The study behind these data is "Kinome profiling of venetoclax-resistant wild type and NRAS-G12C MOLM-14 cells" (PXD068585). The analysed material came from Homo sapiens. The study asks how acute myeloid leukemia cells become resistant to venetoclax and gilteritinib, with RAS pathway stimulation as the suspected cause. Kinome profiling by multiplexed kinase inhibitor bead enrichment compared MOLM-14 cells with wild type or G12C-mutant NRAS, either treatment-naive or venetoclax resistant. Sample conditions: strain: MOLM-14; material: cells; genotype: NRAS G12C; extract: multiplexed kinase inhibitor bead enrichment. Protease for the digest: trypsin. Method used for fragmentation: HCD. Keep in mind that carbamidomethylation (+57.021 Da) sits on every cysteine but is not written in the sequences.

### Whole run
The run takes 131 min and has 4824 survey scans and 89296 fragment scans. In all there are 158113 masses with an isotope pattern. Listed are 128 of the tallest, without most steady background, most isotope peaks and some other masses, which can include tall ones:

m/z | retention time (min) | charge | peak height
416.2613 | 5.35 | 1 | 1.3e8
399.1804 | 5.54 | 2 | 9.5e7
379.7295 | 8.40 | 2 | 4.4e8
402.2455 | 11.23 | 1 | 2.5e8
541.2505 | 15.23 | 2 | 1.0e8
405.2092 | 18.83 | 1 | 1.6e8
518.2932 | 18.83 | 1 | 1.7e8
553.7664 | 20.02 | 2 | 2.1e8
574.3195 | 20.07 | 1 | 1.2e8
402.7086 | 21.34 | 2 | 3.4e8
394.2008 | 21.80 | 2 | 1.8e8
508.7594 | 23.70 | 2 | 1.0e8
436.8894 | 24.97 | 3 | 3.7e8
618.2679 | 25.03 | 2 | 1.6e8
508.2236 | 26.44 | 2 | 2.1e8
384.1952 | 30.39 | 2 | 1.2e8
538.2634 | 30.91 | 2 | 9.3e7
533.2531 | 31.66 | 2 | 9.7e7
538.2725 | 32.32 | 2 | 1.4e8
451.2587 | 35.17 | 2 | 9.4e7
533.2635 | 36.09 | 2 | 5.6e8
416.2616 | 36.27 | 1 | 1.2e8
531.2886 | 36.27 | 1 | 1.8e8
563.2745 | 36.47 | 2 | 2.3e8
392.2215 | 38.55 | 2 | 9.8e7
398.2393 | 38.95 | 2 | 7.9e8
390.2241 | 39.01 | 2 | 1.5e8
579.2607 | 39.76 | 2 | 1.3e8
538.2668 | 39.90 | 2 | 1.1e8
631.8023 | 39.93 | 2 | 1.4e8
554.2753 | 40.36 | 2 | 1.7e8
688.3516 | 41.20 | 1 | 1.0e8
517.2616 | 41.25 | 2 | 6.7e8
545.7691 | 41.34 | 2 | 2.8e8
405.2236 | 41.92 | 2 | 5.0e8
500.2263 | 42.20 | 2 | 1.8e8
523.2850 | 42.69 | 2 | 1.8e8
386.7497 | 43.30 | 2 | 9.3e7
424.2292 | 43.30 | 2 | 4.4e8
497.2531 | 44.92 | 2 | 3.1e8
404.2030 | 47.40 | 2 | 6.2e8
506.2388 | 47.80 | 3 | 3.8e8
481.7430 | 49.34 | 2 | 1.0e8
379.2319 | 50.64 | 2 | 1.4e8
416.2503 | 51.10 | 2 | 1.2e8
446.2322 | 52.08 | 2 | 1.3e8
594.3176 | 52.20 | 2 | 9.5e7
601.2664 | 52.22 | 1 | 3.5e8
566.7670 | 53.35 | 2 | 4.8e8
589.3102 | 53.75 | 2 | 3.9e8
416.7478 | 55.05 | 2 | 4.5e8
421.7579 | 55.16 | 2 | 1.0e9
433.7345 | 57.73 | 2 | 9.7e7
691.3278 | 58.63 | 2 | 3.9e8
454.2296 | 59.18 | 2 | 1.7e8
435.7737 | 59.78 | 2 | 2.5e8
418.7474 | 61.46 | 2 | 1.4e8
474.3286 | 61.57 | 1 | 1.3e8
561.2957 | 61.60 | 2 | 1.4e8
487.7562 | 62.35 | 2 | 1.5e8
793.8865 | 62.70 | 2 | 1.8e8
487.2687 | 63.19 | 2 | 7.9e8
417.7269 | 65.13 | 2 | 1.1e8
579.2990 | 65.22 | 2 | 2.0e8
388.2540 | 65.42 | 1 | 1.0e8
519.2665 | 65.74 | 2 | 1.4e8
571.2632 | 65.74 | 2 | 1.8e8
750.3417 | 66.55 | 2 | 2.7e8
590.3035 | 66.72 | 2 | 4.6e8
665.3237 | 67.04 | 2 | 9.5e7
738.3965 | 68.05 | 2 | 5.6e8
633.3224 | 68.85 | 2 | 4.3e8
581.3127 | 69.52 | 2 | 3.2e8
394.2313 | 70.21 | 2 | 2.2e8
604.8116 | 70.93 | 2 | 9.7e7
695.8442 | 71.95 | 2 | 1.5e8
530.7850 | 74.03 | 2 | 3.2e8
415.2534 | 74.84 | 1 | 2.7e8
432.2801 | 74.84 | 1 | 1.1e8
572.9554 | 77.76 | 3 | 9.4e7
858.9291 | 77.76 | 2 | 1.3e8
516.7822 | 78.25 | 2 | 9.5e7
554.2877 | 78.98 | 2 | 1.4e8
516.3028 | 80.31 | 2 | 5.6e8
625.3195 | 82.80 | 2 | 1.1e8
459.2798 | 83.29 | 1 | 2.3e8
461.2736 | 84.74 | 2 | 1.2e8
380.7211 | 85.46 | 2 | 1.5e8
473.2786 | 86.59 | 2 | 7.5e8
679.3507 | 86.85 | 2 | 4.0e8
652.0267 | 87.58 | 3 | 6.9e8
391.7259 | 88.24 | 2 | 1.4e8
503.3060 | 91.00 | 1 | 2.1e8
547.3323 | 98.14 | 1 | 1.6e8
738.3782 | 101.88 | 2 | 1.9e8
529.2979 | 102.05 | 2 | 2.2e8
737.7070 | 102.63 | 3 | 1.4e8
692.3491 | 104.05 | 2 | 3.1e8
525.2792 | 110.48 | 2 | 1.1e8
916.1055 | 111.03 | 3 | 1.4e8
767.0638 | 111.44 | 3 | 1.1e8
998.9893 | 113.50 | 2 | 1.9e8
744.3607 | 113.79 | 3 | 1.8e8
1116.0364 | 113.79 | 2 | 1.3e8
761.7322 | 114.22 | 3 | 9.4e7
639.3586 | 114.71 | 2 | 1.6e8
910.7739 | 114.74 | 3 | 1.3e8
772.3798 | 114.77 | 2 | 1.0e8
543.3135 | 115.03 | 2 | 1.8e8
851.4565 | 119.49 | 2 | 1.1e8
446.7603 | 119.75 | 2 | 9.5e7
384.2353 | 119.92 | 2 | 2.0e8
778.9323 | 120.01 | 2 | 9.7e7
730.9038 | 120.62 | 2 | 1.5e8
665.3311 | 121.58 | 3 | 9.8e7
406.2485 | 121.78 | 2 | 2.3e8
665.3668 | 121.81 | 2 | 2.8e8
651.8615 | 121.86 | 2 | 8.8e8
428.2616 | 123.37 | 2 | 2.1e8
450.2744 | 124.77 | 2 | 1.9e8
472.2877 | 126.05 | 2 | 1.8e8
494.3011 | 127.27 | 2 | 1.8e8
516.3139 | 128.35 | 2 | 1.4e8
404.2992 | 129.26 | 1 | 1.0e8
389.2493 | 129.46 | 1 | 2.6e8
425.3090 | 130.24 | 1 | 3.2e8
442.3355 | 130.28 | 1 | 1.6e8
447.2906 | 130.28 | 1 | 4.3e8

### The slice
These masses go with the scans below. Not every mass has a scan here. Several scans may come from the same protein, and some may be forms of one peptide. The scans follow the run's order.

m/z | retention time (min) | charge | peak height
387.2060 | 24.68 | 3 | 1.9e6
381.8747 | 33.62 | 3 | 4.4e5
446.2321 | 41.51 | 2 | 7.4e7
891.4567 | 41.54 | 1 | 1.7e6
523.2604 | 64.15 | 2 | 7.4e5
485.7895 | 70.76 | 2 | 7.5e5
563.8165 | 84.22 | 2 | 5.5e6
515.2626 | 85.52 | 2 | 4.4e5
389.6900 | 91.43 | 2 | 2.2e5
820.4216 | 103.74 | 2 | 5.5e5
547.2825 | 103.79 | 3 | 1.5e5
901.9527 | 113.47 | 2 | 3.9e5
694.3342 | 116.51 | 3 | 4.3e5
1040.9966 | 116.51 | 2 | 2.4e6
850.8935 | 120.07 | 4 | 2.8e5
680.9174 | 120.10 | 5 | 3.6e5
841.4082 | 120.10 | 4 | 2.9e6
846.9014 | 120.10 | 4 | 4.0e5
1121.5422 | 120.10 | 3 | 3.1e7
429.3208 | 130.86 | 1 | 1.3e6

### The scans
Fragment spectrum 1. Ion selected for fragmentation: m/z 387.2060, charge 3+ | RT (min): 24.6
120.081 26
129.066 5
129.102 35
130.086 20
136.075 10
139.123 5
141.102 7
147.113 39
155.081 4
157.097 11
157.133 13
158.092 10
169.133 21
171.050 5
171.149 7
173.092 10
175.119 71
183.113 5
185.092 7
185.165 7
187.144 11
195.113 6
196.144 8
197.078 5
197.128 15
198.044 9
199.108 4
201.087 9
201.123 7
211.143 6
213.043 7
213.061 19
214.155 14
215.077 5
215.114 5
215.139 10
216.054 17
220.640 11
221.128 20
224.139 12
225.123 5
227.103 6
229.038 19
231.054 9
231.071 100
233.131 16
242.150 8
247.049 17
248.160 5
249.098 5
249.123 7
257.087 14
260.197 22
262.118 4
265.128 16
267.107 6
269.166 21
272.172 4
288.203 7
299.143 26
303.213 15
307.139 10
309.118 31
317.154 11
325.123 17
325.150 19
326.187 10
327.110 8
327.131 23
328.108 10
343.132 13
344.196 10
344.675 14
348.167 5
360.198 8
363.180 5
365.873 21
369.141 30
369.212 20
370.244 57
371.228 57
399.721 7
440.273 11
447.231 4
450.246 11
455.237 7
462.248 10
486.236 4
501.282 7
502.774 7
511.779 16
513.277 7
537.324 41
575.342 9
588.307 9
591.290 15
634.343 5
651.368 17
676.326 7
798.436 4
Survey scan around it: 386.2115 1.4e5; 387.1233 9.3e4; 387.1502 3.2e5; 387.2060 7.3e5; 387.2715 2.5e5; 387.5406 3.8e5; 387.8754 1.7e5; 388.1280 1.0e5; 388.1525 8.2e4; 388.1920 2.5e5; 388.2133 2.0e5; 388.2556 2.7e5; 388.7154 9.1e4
Peak labels: y1 (175.119), y2 (303.213), y3 (440.273), y3^2 (220.640), y4 (537.324), y4^2 (269.166), y5 (651.368), y5^2 (326.187), y6 (798.436), y6^2 (399.721), y7^2 (450.246), y1-NH3 (158.092), y5-NH3 (634.343), b2-CH4SO (197.128), a2 (233.131), precursor-CH4SO^3 (365.873), imm. F (120.081)
Hits:
1. M[+15.9949]LTFNPHKR, probability 99%

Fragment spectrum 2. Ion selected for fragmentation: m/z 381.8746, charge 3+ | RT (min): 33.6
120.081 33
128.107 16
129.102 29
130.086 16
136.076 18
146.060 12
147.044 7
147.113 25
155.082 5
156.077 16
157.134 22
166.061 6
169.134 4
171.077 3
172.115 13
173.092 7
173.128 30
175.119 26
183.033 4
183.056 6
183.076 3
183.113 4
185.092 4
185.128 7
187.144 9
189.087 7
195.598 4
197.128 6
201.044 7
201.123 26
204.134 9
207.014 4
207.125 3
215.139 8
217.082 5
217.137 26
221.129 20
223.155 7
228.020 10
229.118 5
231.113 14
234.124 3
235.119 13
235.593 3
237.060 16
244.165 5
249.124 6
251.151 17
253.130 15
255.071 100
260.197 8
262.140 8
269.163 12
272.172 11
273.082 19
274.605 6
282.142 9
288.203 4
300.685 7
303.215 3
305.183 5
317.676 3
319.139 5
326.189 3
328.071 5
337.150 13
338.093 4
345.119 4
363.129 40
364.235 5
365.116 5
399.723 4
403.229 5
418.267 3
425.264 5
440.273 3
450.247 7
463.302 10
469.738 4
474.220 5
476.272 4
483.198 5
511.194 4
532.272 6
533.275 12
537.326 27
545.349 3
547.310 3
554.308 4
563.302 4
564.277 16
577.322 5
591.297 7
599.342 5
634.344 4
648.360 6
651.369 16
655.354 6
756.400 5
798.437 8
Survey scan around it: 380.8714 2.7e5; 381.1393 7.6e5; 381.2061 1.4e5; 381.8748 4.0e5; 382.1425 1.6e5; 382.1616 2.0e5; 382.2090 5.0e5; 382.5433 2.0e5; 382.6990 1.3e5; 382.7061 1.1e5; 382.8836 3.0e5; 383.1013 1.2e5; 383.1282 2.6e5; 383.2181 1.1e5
Against scan 1, this peptide measures about 15.99 Da lighter. The peaks in common include that scan's y3, y4, y4^2, y5, y5^2, y6, y6^2 and y7^2.
Peak labels: y1 (175.119), y2 (303.215), y3 (440.273), y4 (537.326), y4^2 (269.163), y5 (651.369), y5^2 (326.189), y6 (798.437), y6^2 (399.723), y7^2 (450.247), y5-NH3 (634.344), y5-NH3^2 (317.676), a2 (217.137), imm. F (120.081)
Hits:
1. MLTFNPHKR, probability 99%
Probably mixed in: ALEATTEHIR, 3+, precursor 380.87. Ions: b2 (185.128), y2 (288.203), y3 (425.264), y4 (554.308), y5 (655.354), y6 (756.400)

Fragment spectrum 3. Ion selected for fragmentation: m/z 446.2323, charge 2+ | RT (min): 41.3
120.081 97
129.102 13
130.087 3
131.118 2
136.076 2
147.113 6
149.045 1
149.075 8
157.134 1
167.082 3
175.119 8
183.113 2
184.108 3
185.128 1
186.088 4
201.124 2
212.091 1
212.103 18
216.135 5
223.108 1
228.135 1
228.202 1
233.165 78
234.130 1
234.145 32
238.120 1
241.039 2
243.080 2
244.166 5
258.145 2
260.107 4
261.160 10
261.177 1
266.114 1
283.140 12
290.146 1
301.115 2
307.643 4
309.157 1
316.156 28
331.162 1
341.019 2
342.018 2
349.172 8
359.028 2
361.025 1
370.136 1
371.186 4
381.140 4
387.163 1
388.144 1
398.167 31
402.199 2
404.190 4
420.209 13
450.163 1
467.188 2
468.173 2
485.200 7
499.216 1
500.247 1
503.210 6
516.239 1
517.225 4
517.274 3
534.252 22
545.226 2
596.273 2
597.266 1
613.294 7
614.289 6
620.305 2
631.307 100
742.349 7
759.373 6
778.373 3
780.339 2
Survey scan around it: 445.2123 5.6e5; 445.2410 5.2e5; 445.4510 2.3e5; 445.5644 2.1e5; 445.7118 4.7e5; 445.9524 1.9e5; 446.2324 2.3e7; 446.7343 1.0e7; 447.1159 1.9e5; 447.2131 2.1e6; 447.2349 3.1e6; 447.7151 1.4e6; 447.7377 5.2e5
Peak labels: y1 (147.113), y2 (234.145), y3 (349.172), y4 (420.209), y5 (534.252), y6 (631.307), y6^2 (316.156), y7 (778.373), b2 (261.160), y1-H2O (129.102), y1-NH3 (130.087), y2-H2O (216.135), y3-H2O (331.162), y4-H2O (402.199), y5-H2O (516.239), y5-NH3 (517.225), y6-H2O (613.294), y6-NH3^2 (307.643), a2 (233.165), internal PN-CO (184.108), internal NA (186.088), internal PN (212.103), internal PNA (283.140), internal NAD (301.115), internal NADS (388.144), internal PNAD (398.167), internal PNADS (485.200), imm. F (120.081)
Hits:
1. LFPNADSK, probability 99%

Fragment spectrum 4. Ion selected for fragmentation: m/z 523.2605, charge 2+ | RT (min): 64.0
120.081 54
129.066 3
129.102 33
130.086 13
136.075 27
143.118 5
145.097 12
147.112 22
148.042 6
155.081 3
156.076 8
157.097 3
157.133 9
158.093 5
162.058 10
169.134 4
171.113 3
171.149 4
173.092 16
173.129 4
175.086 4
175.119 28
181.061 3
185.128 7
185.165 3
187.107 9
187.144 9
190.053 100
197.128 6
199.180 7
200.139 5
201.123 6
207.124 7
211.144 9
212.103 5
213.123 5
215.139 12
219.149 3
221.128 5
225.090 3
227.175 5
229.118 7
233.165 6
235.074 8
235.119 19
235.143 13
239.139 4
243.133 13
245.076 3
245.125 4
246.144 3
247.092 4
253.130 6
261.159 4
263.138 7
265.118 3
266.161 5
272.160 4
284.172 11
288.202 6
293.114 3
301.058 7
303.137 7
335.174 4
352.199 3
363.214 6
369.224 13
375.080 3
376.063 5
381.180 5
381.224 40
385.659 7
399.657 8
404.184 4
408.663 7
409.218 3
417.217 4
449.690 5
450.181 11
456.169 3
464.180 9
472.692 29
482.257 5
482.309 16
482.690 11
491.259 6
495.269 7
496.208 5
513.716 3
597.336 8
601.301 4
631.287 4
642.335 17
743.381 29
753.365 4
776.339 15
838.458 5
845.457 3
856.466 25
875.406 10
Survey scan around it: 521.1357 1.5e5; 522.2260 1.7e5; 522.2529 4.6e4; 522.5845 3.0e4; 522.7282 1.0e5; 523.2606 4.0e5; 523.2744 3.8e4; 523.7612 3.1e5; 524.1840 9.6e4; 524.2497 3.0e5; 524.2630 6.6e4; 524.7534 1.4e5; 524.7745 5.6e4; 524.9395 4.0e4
Peak labels: y1 (147.112), y2 (284.172), y3 (381.224), y4 (495.269), y5 (642.335), y6 (743.381), y7 (856.466), b1 (190.053), b2 (303.137), b3 (404.184), y1-H2O (129.102), y1-NH3 (130.086), y2-H2O (266.161), y3-H2O (363.214), y7-H2O (838.458), b2-CH4SO (239.139), b5-CH4SO (601.301), a1 (162.058), precursor-CH4SO^2 (491.259), imm. F (120.081)
Hits:
1. [+42.0106]-M[+15.9949]LTFNPHK, probability 90%

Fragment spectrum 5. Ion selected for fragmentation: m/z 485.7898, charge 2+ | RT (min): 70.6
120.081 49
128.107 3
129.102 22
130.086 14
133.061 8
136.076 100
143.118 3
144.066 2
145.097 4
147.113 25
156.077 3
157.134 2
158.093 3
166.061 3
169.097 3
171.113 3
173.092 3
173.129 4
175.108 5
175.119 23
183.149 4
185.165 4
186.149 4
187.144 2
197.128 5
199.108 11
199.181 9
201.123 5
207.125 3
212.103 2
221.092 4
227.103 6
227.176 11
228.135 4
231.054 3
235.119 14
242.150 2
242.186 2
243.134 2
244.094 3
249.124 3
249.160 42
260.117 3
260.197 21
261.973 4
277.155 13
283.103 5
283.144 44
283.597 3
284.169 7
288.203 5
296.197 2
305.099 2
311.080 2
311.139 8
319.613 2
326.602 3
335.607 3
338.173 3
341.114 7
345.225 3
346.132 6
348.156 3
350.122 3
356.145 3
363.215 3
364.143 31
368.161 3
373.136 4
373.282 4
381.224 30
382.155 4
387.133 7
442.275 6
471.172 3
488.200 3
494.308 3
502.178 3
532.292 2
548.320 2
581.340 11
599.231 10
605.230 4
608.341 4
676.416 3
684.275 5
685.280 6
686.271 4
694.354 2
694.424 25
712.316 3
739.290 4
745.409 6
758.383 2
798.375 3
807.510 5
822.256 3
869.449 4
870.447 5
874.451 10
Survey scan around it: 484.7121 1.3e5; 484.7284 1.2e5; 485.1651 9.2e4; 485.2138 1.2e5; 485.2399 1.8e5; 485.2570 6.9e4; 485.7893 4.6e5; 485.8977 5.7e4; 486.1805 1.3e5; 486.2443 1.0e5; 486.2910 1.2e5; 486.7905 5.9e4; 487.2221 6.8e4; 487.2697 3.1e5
Peak labels: y1 (147.113), y2 (284.169), y3 (381.224), y4 (494.308), y5 (581.340), y6 (694.424), y7 (807.510), b2 (277.155), y1-H2O (129.102), y1-NH3 (130.086), y3-H2O (363.215), y6-H2O (676.416), a2 (249.160), imm. Y (136.076)
Hits:
1. YLLSLPHK, probability 99%

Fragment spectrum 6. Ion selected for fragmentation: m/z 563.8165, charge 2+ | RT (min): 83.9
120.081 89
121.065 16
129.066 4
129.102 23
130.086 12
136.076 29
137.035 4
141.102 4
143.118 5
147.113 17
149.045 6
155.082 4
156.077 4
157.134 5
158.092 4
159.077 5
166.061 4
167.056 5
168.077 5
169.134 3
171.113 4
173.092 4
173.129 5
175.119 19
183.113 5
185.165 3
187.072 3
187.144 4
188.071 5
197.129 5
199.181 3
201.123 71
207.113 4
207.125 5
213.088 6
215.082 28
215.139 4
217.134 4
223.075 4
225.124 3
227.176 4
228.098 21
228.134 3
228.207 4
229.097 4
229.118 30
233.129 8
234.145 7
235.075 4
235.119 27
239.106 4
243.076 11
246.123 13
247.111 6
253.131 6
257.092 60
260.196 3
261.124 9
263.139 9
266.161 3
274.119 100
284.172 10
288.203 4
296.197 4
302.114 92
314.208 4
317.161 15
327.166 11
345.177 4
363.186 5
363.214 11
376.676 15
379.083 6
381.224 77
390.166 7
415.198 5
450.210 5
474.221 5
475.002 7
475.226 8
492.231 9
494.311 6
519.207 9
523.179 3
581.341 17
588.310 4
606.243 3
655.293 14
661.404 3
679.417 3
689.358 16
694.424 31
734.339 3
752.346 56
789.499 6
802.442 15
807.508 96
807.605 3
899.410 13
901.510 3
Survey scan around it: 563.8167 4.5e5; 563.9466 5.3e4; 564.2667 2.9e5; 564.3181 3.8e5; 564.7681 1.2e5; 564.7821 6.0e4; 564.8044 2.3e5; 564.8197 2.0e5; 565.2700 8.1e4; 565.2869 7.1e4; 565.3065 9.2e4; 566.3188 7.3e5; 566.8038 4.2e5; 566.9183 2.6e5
Against scan 5, the neutral mass is about 156.05 Da heavier. The peaks in common include that scan's y1, y2, y3, y4, y5, y6 and y7.
Peak labels: y1 (147.113), y2 (284.172), y3 (381.224), y4 (494.311), y5 (581.341), y6 (694.424), y7 (807.508), y1-H2O (129.102), y1-NH3 (130.086), y2-H2O (266.161), y3-H2O (363.214), y7-H2O (789.499), b2-H2O (302.114), b3-H2O (415.198), a1 (129.066), internal LLS-H2O (296.197), internal LLS (314.208), imm. Y (136.076)
Hits:
1. [+42.0106]-NYLLSLPHK, probability 75%
2. anything else, probability 25%

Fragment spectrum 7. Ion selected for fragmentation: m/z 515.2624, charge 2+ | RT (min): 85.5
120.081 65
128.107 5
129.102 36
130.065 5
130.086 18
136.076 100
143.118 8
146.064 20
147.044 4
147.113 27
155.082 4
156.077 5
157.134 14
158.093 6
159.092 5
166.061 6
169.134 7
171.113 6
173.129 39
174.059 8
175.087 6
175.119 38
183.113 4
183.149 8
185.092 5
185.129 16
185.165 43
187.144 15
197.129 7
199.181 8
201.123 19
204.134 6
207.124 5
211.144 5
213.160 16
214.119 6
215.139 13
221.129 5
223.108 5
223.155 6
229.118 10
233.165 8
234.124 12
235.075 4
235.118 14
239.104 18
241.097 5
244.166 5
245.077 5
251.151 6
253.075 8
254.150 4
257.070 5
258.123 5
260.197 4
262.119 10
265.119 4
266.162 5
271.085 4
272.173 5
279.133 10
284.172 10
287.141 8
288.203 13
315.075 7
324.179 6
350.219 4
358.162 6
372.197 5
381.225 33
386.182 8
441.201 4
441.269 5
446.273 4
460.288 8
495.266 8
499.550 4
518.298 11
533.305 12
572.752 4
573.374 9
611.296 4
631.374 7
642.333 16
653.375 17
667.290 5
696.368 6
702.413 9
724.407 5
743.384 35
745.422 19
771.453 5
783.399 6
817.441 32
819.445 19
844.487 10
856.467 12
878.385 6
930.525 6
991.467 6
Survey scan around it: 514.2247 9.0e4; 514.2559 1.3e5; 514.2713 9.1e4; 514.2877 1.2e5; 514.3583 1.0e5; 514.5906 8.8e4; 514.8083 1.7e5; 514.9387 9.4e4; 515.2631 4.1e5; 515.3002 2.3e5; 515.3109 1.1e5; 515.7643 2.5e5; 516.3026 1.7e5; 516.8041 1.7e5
Relative to scan 4, this peptide measures about 16.00 Da lighter. Recurring here: that scan's y1, y2, y3, y4, y5, y6 and y7. Shifted by that mass: that scan's b1 to 174.059, b2 to 287.141.
Peak labels: y1 (147.113), y2 (284.172), y3 (381.225), y4 (495.266), y5 (642.333), y6 (743.384), y6^2 (372.197), y7 (856.467), b1 (174.059), b2 (287.141), y1-H2O (129.102), y1-NH3 (130.086), y2-H2O (266.162), a1 (146.064), imm. F (120.081)
Hits:
1. [+26.0157]-M[+15.9949]LTFNPHK, probability 90%

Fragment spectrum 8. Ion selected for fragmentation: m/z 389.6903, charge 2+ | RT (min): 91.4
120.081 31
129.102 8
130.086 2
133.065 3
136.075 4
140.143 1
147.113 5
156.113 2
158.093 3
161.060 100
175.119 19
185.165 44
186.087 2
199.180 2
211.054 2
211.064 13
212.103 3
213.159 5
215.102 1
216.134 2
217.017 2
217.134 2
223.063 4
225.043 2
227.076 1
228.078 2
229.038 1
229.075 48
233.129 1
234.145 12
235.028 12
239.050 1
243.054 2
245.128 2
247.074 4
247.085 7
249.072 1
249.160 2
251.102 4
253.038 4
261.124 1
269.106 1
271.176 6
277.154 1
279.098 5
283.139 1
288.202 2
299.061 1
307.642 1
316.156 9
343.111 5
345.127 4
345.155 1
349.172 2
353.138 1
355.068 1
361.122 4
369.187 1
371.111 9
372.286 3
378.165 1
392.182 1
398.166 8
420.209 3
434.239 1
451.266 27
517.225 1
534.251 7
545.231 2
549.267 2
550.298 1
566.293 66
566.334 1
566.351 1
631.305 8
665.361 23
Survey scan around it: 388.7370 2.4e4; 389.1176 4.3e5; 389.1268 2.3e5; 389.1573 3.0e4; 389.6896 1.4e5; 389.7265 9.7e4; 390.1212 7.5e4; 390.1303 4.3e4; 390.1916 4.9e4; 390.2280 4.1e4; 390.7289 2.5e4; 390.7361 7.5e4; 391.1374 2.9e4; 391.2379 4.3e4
Relative to scan 3, the neutral mass is about 113.08 Da lighter. Shared peaks include scan 3's y1, y2, y3, y4, y5, y6 and y6^2.
Peak labels: y1 (147.113), y2 (234.145), y3 (349.172), y4 (420.209), y5 (534.251), y6 (631.305), y6^2 (316.156), b2 (245.128), b5 (545.231), y1-H2O (129.102), y1-NH3 (130.086), y2-H2O (216.134), y5-NH3 (517.225), y6-NH3^2 (307.642), a2 (217.134), imm. F (120.081)
Hits:
1. FPNADSK, probability 90%

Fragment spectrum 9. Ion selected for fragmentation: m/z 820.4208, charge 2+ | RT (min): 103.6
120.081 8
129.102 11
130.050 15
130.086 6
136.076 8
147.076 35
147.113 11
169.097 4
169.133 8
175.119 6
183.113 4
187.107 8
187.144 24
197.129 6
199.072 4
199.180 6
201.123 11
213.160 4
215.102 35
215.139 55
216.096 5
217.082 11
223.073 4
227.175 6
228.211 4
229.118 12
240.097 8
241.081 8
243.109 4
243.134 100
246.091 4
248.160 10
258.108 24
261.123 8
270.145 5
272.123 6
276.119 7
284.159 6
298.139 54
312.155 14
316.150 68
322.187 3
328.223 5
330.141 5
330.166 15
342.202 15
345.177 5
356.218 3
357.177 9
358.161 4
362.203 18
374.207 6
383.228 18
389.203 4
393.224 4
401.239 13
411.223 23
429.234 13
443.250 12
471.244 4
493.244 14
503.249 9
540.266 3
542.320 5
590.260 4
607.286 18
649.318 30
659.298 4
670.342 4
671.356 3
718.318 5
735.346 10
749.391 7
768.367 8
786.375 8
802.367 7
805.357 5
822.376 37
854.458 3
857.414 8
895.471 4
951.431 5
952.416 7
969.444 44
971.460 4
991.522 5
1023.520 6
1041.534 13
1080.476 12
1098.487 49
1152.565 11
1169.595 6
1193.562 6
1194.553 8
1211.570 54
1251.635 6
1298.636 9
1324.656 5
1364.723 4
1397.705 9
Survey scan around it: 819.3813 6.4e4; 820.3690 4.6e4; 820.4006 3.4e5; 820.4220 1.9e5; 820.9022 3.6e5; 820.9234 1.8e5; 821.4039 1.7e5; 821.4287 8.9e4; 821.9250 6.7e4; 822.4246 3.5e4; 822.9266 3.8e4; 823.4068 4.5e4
Peak labels: y1 (147.076), y2 (276.119), y3 (389.203), y5 (649.318), y6 (786.375), y7 (857.414), y9 (1041.534), y10 (1169.595), y11 (1298.636), y12 (1397.705), b2 (243.134), b3 (342.202), b4 (471.244), b6 (670.342), b8 (854.458), b9 (991.522), b11 (1251.635), b12 (1364.723), y1-NH3 (130.050), y2-H2O (258.108), y6-H2O (768.367), y9-H2O (1023.520), y10-NH3 (1152.565), a2 (215.139), a4 (443.250), internal LAH (322.187), internal VEQ (357.177), internal EVE (358.161), internal PYL (374.207), internal ALAH (393.224), internal PYLE (503.249), imm. Y (136.076)
Hits:
1. IEVEQALAHPYLEQ, probability 99%

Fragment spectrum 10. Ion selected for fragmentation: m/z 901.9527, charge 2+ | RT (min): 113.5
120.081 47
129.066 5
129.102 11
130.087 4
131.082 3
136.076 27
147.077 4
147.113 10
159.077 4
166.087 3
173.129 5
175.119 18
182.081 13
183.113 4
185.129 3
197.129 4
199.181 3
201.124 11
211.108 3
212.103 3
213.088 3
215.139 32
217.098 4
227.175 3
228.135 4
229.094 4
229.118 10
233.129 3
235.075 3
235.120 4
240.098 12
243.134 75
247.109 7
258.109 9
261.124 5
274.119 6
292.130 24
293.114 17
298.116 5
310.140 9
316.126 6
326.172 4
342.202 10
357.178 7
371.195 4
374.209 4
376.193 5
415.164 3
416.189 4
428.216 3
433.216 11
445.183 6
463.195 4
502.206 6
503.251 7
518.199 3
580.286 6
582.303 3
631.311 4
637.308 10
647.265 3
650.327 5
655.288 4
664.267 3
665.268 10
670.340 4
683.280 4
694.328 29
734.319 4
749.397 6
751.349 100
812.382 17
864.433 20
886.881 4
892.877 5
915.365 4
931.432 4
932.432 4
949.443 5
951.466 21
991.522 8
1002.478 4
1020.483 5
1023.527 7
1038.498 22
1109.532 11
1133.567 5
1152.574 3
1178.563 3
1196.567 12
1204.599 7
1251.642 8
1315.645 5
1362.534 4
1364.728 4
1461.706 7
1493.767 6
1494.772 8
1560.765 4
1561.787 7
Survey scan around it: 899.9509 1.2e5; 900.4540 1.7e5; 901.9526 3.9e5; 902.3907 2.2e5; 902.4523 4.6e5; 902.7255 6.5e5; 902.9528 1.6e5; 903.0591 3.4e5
Compared with scan 9, this peptide measures about 163.06 Da heavier. Recurring here: that scan's b2, b3, b6, b9, b11 and b12. Shifted by that mass: that scan's y1 to 310.140 (y2 here), y5 to 812.382 (y6 here), y6 to 949.443 (y7 here), y7 to 1020.483 (y8 here), y9 to 1204.599 (y10 here).
Peak labels: y1 (182.081), y2 (310.140), y6 (812.382), y7 (949.443), y8 (1020.483), y9 (1133.567), y10 (1204.599), y12 (1461.706), y13 (1560.765), b2 (243.134), b3 (342.202), b6 (670.340), b9 (991.522), b11 (1251.642), b12 (1364.728), b13 (1493.767), y2-H2O (292.130), y2-NH3 (293.114), y7-H2O (931.432), y8-H2O (1002.478), y11-NH3 (1315.645), a2 (215.139), internal VEQ (357.178), internal LEQ (371.195), internal PYL (374.209), internal VEQA (428.216), internal PYLE (503.251), internal PYLEQ (631.311), imm. Y (136.076), y7-H2O isotope (932.432), b13 isotope (1494.772)
Hits:
1. IEVEQALAHPYLEQY, probability 99%

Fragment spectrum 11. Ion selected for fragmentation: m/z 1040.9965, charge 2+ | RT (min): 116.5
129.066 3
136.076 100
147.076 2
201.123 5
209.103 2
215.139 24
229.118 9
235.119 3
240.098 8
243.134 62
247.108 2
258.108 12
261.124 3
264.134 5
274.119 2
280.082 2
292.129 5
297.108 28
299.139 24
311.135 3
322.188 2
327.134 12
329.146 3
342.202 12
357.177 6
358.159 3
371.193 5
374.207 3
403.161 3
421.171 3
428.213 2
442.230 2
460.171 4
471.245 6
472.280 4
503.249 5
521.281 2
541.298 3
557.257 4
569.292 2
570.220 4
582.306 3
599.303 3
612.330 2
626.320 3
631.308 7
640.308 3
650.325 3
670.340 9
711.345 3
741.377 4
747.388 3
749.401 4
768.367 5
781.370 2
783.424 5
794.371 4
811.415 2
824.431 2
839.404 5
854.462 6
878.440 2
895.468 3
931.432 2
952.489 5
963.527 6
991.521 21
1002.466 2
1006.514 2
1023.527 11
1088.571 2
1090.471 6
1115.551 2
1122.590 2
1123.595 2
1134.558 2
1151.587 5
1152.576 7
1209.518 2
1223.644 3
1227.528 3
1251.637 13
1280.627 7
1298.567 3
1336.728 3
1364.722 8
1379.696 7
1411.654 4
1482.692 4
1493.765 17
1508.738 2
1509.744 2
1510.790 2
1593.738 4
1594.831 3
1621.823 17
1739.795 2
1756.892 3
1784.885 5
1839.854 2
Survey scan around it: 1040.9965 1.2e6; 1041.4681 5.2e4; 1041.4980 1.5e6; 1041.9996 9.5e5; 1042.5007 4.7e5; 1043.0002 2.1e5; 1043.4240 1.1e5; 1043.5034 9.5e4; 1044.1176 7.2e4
Relative to scan 10, this peptide measures about 278.09 Da heavier. Shared peaks include that scan's b2, b3, b6, b9, b11, b12 and b13. Moved by the same mass: that scan's y1 to 460.171 (y3 here), y6 to 1090.471 (y8 here), y7 to 1227.528 (y9 here), y8 to 1298.567 (y10 here), y9 to 1411.654 (y11 here).
Peak labels: y2 (297.108), y3 (460.171), y8 (1090.471), y9 (1227.528), y10 (1298.567), y11 (1411.654), y12 (1482.692), y14 (1739.795), b2 (243.134), b3 (342.202), b4 (471.245), b5 (599.303), b6 (670.340), b7 (783.424), b8 (854.462), b9 (991.521), b10 (1088.571), b11 (1251.637), b11^2 (626.320), b12 (1364.722), b13 (1493.765), b13^2 (747.388), b14 (1621.823), b14^2 (811.415), b15 (1784.885), y4-H2O (570.220), y9-H2O (1209.518), a2 (215.139), a9 (963.527), a11 (1223.644), a12 (1336.728), a15 (1756.892), internal EV-CO (201.123), internal AH (209.103), internal EV (229.118), internal HP (235.119), internal EQ-H2O (240.098), internal EQ (258.108), internal PY (261.124), internal QY-CO (264.134), internal QY (292.129), internal YY-CO (299.139), internal EQA-H2O (311.135), internal LAH (322.188), internal YY (327.134), internal EQA (329.146), internal VEQ (357.177), internal EVE (358.159), internal LEQ (371.193), internal PYL (374.207), internal EQY-H2O (403.161), internal EQY (421.171), internal VEQA (428.213), internal EQAL (442.230), internal PYLE (503.249), internal PYLEQ (631.308), internal PYLEQY (794.371), imm. Y (136.076)
Hits:
1. IEVEQALAHPYLEQYYD, probability 99%

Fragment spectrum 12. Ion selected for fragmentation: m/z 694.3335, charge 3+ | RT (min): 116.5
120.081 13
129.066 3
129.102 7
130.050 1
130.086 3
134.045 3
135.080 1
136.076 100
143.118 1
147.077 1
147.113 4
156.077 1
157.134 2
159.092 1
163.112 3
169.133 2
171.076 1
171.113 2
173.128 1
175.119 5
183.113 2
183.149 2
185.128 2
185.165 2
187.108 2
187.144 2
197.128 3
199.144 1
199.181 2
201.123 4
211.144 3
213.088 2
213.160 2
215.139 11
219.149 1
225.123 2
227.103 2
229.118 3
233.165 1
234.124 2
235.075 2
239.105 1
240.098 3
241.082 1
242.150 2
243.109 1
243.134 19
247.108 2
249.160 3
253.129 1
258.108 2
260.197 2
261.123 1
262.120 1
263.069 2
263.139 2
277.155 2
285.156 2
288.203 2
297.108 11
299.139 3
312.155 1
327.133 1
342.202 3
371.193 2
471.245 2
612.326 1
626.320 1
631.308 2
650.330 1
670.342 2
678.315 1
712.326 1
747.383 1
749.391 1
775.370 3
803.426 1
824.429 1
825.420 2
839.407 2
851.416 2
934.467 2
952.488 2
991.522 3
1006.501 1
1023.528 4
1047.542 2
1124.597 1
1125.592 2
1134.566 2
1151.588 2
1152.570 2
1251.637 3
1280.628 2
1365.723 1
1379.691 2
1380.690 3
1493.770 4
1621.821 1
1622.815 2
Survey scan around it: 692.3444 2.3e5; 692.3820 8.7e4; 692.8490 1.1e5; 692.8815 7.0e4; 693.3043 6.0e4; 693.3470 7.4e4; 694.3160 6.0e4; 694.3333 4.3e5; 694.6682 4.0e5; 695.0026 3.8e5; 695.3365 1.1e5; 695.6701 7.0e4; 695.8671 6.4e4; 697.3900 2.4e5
The same neutral mass as scan 11, at another charge and at about the same time. Recurring here: that scan's b6, b9, b11, b11^2, b13, b13^2, b14 and y2.
Peak labels: y1 (134.045), y2 (297.108), b2 (243.134), b3 (342.202), b4 (471.245), b6 (670.342), b9 (991.522), b11 (1251.637), b11^2 (626.320), b13 (1493.770), b13^2 (747.383), b14 (1621.821), b2-H2O (225.123), a2 (215.139), internal AL-CO (157.134), internal AL (185.128), internal EV-CO (201.123), internal EV (229.118), internal EQ-H2O (240.098), internal YL-CO (249.160), internal EQ (258.108), internal PY (261.123), internal YL (277.155), internal YY-CO (299.139), internal YY (327.133), internal LEQ (371.193), internal PYLEQ (631.308), imm. Y (136.076), b14 isotope (1622.815)
Hits:
1. IEVEQALAHPYLEQYYD, probability 99%

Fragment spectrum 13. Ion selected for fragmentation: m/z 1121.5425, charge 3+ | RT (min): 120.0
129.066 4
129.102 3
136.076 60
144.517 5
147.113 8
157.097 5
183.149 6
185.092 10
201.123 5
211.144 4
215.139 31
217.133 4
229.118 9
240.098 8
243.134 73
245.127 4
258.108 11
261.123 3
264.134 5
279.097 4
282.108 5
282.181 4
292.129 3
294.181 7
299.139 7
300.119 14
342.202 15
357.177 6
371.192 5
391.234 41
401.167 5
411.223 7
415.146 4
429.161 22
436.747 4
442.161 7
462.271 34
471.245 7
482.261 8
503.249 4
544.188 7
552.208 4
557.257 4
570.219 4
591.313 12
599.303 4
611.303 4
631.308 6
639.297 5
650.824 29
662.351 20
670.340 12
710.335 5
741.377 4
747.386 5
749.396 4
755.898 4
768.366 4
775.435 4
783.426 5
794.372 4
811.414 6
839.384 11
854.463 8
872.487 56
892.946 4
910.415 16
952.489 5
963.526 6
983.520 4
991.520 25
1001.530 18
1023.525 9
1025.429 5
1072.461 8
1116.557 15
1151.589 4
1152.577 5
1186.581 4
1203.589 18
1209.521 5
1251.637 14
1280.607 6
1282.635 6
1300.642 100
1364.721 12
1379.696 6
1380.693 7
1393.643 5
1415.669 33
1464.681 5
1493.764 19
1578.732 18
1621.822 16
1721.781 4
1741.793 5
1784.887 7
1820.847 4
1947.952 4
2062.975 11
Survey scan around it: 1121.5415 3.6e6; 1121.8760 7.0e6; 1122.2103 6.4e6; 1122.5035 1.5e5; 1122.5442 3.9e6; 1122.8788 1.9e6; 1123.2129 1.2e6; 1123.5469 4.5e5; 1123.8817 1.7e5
Relative to scan 12, the neutral mass is about 1281.63 Da heavier. The peaks in common include that scan's b3, b4, b6, b9, b11, b13, b13^2 and b14. Shifted by that mass: scan 12's y1 to 1415.669 (y13 here), y2 to 1578.732 (y14 here).
Peak labels: y1 (147.113), y2 (294.181), y3 (391.234), y4 (462.271), y5 (591.313), y6 (662.351), y7 (775.435), y8 (872.487), y8^2 (436.747), y9 (1001.530), y10 (1116.557), y11 (1203.589), y12 (1300.642), y12^2 (650.824), y13 (1415.669), y14 (1578.732), y15 (1741.793), b2 (243.134), b3 (342.202), b4 (471.245), b5 (599.303), b6 (670.340), b7 (783.426), b8 (854.463), b9 (991.520), b11 (1251.637), b12 (1364.721), b13 (1493.764), b13^2 (747.386), b14 (1621.822), b14^2 (811.414), b15 (1784.887), b15^2 (892.946), b16 (1947.952), b17 (2062.975), y1-H2O (129.102), y9-H2O (983.520), y12-H2O (1282.635), a2 (215.139), a9 (963.526), internal PS-CO (157.097), internal PI-CO (183.149), internal PS (185.092), internal EV-CO (201.123), internal PI (211.144), internal PF-CO (217.133), internal EV (229.118), internal EQ-H2O (240.098), internal PF (245.127), internal EQ (258.108), internal PY (261.123), internal QY-CO (264.134), internal YD (279.097), internal DPS-H2O (282.108), internal PIA (282.181), internal QY (292.129), internal DPS (300.119), internal VEQ (357.177), internal LEQ (371.192), internal EPIA (411.223), internal DPSD (415.146), internal PSDE (429.161), internal YYD (442.161), internal PIAEA (482.261), internal PYLE (503.249), internal QYYD (570.219), internal PYLEQ (631.308), internal PSDEPI (639.297), internal PYLEQY (794.372), imm. Y (136.076)
Hits:
1. IEVEQALAHPYLEQYYDPSDEPIAEAPFK, probability 99%

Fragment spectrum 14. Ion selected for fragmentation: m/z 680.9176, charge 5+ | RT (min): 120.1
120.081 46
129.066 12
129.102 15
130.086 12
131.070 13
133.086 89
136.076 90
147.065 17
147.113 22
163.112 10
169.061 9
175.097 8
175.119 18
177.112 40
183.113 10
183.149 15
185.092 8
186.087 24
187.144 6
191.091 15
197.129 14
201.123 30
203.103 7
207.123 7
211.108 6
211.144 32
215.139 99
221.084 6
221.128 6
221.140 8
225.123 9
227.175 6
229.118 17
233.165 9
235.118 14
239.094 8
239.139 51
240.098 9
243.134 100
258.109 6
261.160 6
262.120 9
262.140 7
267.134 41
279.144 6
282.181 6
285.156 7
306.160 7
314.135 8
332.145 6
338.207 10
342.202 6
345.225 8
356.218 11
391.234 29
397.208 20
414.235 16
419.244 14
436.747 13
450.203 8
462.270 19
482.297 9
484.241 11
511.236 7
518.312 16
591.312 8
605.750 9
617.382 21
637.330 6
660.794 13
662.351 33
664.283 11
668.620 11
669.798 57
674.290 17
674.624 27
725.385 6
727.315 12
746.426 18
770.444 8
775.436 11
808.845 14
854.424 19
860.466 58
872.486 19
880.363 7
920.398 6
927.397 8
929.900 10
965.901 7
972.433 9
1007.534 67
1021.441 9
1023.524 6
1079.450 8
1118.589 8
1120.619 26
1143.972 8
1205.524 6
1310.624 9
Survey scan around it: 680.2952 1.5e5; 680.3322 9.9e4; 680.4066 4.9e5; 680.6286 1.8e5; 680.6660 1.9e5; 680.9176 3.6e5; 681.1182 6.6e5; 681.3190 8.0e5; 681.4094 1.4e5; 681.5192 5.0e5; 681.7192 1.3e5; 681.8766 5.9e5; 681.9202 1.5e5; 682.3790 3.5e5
Peak labels: y1 (147.113), y3 (391.234), y4 (462.270), y5 (591.312), y6 (662.351), y7 (775.436), y8 (872.486), y8^2 (436.747), y12^2 (669.798), y13^2 (727.315), y14^2 (808.845), y20^2 (1205.524), b2 (243.134), b3 (342.202), y1-H2O (129.102), y1-NH3 (130.086), y12-H2O^2 (660.794), b2-H2O (225.123), a2 (215.139), internal PIA (282.181), imm. F (120.081), imm. Y (136.076)
Hits:
1. IEVEQALAHPYLEQYYDPSDEPIAEAPFK plus a calcium ion in place of two protons (+37.947 Da), site not determined, probability 40%
2. anything else, probability 60%

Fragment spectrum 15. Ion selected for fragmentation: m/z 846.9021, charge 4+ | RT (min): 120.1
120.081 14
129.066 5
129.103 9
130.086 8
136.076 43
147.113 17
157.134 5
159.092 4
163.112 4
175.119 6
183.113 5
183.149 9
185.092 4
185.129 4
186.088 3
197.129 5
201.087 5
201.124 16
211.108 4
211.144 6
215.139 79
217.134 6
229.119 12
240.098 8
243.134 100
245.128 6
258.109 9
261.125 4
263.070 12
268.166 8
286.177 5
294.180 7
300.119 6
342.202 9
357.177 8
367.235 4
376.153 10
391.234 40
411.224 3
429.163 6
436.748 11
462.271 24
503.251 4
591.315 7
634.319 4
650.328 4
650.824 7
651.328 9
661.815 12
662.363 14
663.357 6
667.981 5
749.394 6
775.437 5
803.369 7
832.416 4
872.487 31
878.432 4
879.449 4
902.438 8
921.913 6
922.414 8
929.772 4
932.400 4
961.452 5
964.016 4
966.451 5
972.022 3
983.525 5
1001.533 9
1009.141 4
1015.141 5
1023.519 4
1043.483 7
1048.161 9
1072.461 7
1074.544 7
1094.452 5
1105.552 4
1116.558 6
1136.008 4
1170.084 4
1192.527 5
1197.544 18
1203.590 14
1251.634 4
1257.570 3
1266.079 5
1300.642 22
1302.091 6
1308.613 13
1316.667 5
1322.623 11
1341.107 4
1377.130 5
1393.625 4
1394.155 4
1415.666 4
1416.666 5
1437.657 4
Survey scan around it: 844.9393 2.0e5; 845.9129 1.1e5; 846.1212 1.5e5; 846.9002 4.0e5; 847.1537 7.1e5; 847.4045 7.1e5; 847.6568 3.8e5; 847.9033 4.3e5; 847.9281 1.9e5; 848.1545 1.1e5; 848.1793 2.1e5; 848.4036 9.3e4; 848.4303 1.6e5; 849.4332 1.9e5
Relative to scan 13, this peptide measures about 21.97 Da heavier. Recurring here: that scan's y8, y8^2, y9, y10, y11, y12, y12^2 and y13.
Peak labels: y1 (147.113), y2 (294.180), y3 (391.234), y4 (462.271), y5 (591.315), y7 (775.437), y8 (872.487), y8^2 (436.748), y9 (1001.533), y10 (1116.558), y11 (1203.590), y12 (1300.642), y12^2 (650.824), y13 (1415.666), y20^2 (1197.544), y21^2 (1266.079), y26^3 (1015.141), y27^3 (1048.161), b2 (243.134), b3 (342.202), b11 (1251.634), y1-H2O (129.103), y1-NH3 (130.086), y9-H2O (983.525), y21-NH3^2 (1257.570), a2 (215.139), internal AL-CO (157.134), internal PI-CO (183.149), internal PS (185.092), internal AL (185.129), internal AE (201.087), internal EV-CO (201.124), internal EV-H2O (211.108), internal PI (211.144), internal PF-CO (217.134), internal EV (229.119), internal EQ-H2O (240.098), internal PF (245.128), internal EQ (258.109), internal PY (261.125), internal DPS (300.119), internal VEQ (357.177), internal YDP (376.153), internal EPIA (411.224), internal PSDE (429.163), imm. F (120.081), imm. Y (136.076), y12^2 isotope (651.328), y13 isotope (1416.666)
Hits:
1. IEVEQALAHPYLEQYYDPSDEPIAEAPFK and a sodium ion in place of a proton (+21.982 Da), position not fixed by the fragments, probability 90%

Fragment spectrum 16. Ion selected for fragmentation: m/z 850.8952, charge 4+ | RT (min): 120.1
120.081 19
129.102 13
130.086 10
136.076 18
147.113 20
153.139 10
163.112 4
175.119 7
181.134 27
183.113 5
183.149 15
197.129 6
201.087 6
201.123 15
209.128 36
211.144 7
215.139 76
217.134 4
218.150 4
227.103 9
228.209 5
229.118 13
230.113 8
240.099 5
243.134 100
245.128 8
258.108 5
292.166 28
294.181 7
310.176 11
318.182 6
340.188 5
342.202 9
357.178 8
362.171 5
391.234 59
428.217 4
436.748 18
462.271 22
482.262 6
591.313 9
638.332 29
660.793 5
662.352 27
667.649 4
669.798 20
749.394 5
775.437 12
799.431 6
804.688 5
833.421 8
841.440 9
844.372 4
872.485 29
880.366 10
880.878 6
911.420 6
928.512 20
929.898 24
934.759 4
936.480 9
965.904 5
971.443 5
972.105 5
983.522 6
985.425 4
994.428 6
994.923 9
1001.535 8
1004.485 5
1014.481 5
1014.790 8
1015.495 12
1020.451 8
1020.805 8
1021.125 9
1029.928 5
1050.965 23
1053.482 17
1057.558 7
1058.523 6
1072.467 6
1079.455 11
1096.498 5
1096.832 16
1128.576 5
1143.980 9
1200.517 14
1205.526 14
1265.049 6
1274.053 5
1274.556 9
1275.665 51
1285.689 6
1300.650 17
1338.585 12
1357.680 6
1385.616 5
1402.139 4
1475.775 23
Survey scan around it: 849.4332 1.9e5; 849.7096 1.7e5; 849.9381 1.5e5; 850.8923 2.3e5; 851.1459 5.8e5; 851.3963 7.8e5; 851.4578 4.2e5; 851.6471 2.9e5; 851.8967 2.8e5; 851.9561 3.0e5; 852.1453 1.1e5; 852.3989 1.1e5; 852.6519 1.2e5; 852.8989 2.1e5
Compared with scan 13, this peptide measures about 37.95 Da heavier. The peaks in common include scan 13's y4, y5, y6, y7, y8, y8^2, y9 and y12.
Peak labels: y1 (147.113), y2 (294.181), y3 (391.234), y4 (462.271), y5 (591.313), y6 (662.352), y7 (775.437), y8 (872.485), y8^2 (436.748), y9 (1001.535), y12 (1300.650), y20^2 (1205.526), y21^2 (1274.053), y24^3 (934.759), y26^3 (1020.451), y27^3 (1053.482), y28^3 (1096.498), b2 (243.134), b3 (342.202), b17^2 (1050.965), b20^2 (1200.517), b21^2 (1265.049), y1-H2O (129.102), y1-NH3 (130.086), y9-H2O (983.522), a2 (215.139), internal PI-CO (183.149), internal AE (201.087), internal EV-CO (201.123), internal PI (211.144), internal PF-CO (217.134), internal EP (227.103), internal EV (229.118), internal EQ-CO (230.113), internal EQ-H2O (240.099), internal PF (245.128), internal EQ (258.108), internal EPI (340.188), internal VEQ (357.178), internal VEQA (428.217), internal PIAEA (482.262), imm. F (120.081), imm. Y (136.076), y28^3 isotope (1096.832), y21^2 isotope (1274.556)
Hits:
1. IEVEQALAHPYLEQYYDPSDEPIAEAPFK with a calcium ion in place of two protons (+37.947 Da); the site is not settled, probability 90%

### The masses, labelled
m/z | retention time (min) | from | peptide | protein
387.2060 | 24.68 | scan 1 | M[+15.9949]LTFNPHKR | MAPK1 (or a close relative)
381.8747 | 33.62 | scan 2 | MLTFNPHKR | MAPK1 (or a close relative)
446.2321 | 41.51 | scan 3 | LFPNADSK | MAPK1
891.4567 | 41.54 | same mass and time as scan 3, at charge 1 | LFPNADSK | MAPK1
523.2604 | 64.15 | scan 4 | [+42.0106]-M[+15.9949]LTFNPHK | MAPK1 (or a close relative)
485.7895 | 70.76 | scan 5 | YLLSLPHK | MAPK1
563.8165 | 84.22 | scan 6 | [+42.0106]-NYLLSLPHK (uncertain) | MAPK1, if the peptide is right
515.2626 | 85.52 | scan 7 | [+26.0157]-M[+15.9949]LTFNPHK | MAPK1 (or a close relative)
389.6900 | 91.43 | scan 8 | FPNADSK | MAPK1
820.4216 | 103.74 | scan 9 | IEVEQALAHPYLEQ | MAPK1
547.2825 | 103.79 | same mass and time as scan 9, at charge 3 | IEVEQALAHPYLEQ | MAPK1
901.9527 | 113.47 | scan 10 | IEVEQALAHPYLEQY | MAPK1
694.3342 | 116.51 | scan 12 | IEVEQALAHPYLEQYYD | MAPK1
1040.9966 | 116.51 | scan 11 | IEVEQALAHPYLEQYYD | MAPK1
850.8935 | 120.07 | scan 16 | IEVEQALAHPYLEQYYDPSDEPIAEAPFK with a calcium ion in place of two protons (+37.947 Da); the site is not settled | MAPK1
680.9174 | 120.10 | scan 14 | IEVEQALAHPYLEQYYDPSDEPIAEAPFK plus a calcium ion in place of two protons (+37.947 Da), site not determined (only a guess) | MAPK1, if the peptide is right
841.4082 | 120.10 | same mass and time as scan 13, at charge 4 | IEVEQALAHPYLEQYYDPSDEPIAEAPFK | MAPK1
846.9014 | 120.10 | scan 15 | IEVEQALAHPYLEQYYDPSDEPIAEAPFK plus a sodium ion in place of a proton (+21.982 Da), site not determined | MAPK1
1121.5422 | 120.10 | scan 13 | IEVEQALAHPYLEQYYDPSDEPIAEAPFK | MAPK1
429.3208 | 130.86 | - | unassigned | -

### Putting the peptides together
- Scans 1, 2, 3, 4, 5, 7, 8, 9, 10, 11, 12, 13, 15 and 16: 9 peptides of Mitogen-activated protein kinase 1 (MAPK1, P28482). These scans cover residues 263-270, 278-285 and 293-330 of its 360 residues. 2 of the peptides could also come from a close relative. Scans 6 and 14 may belong here too.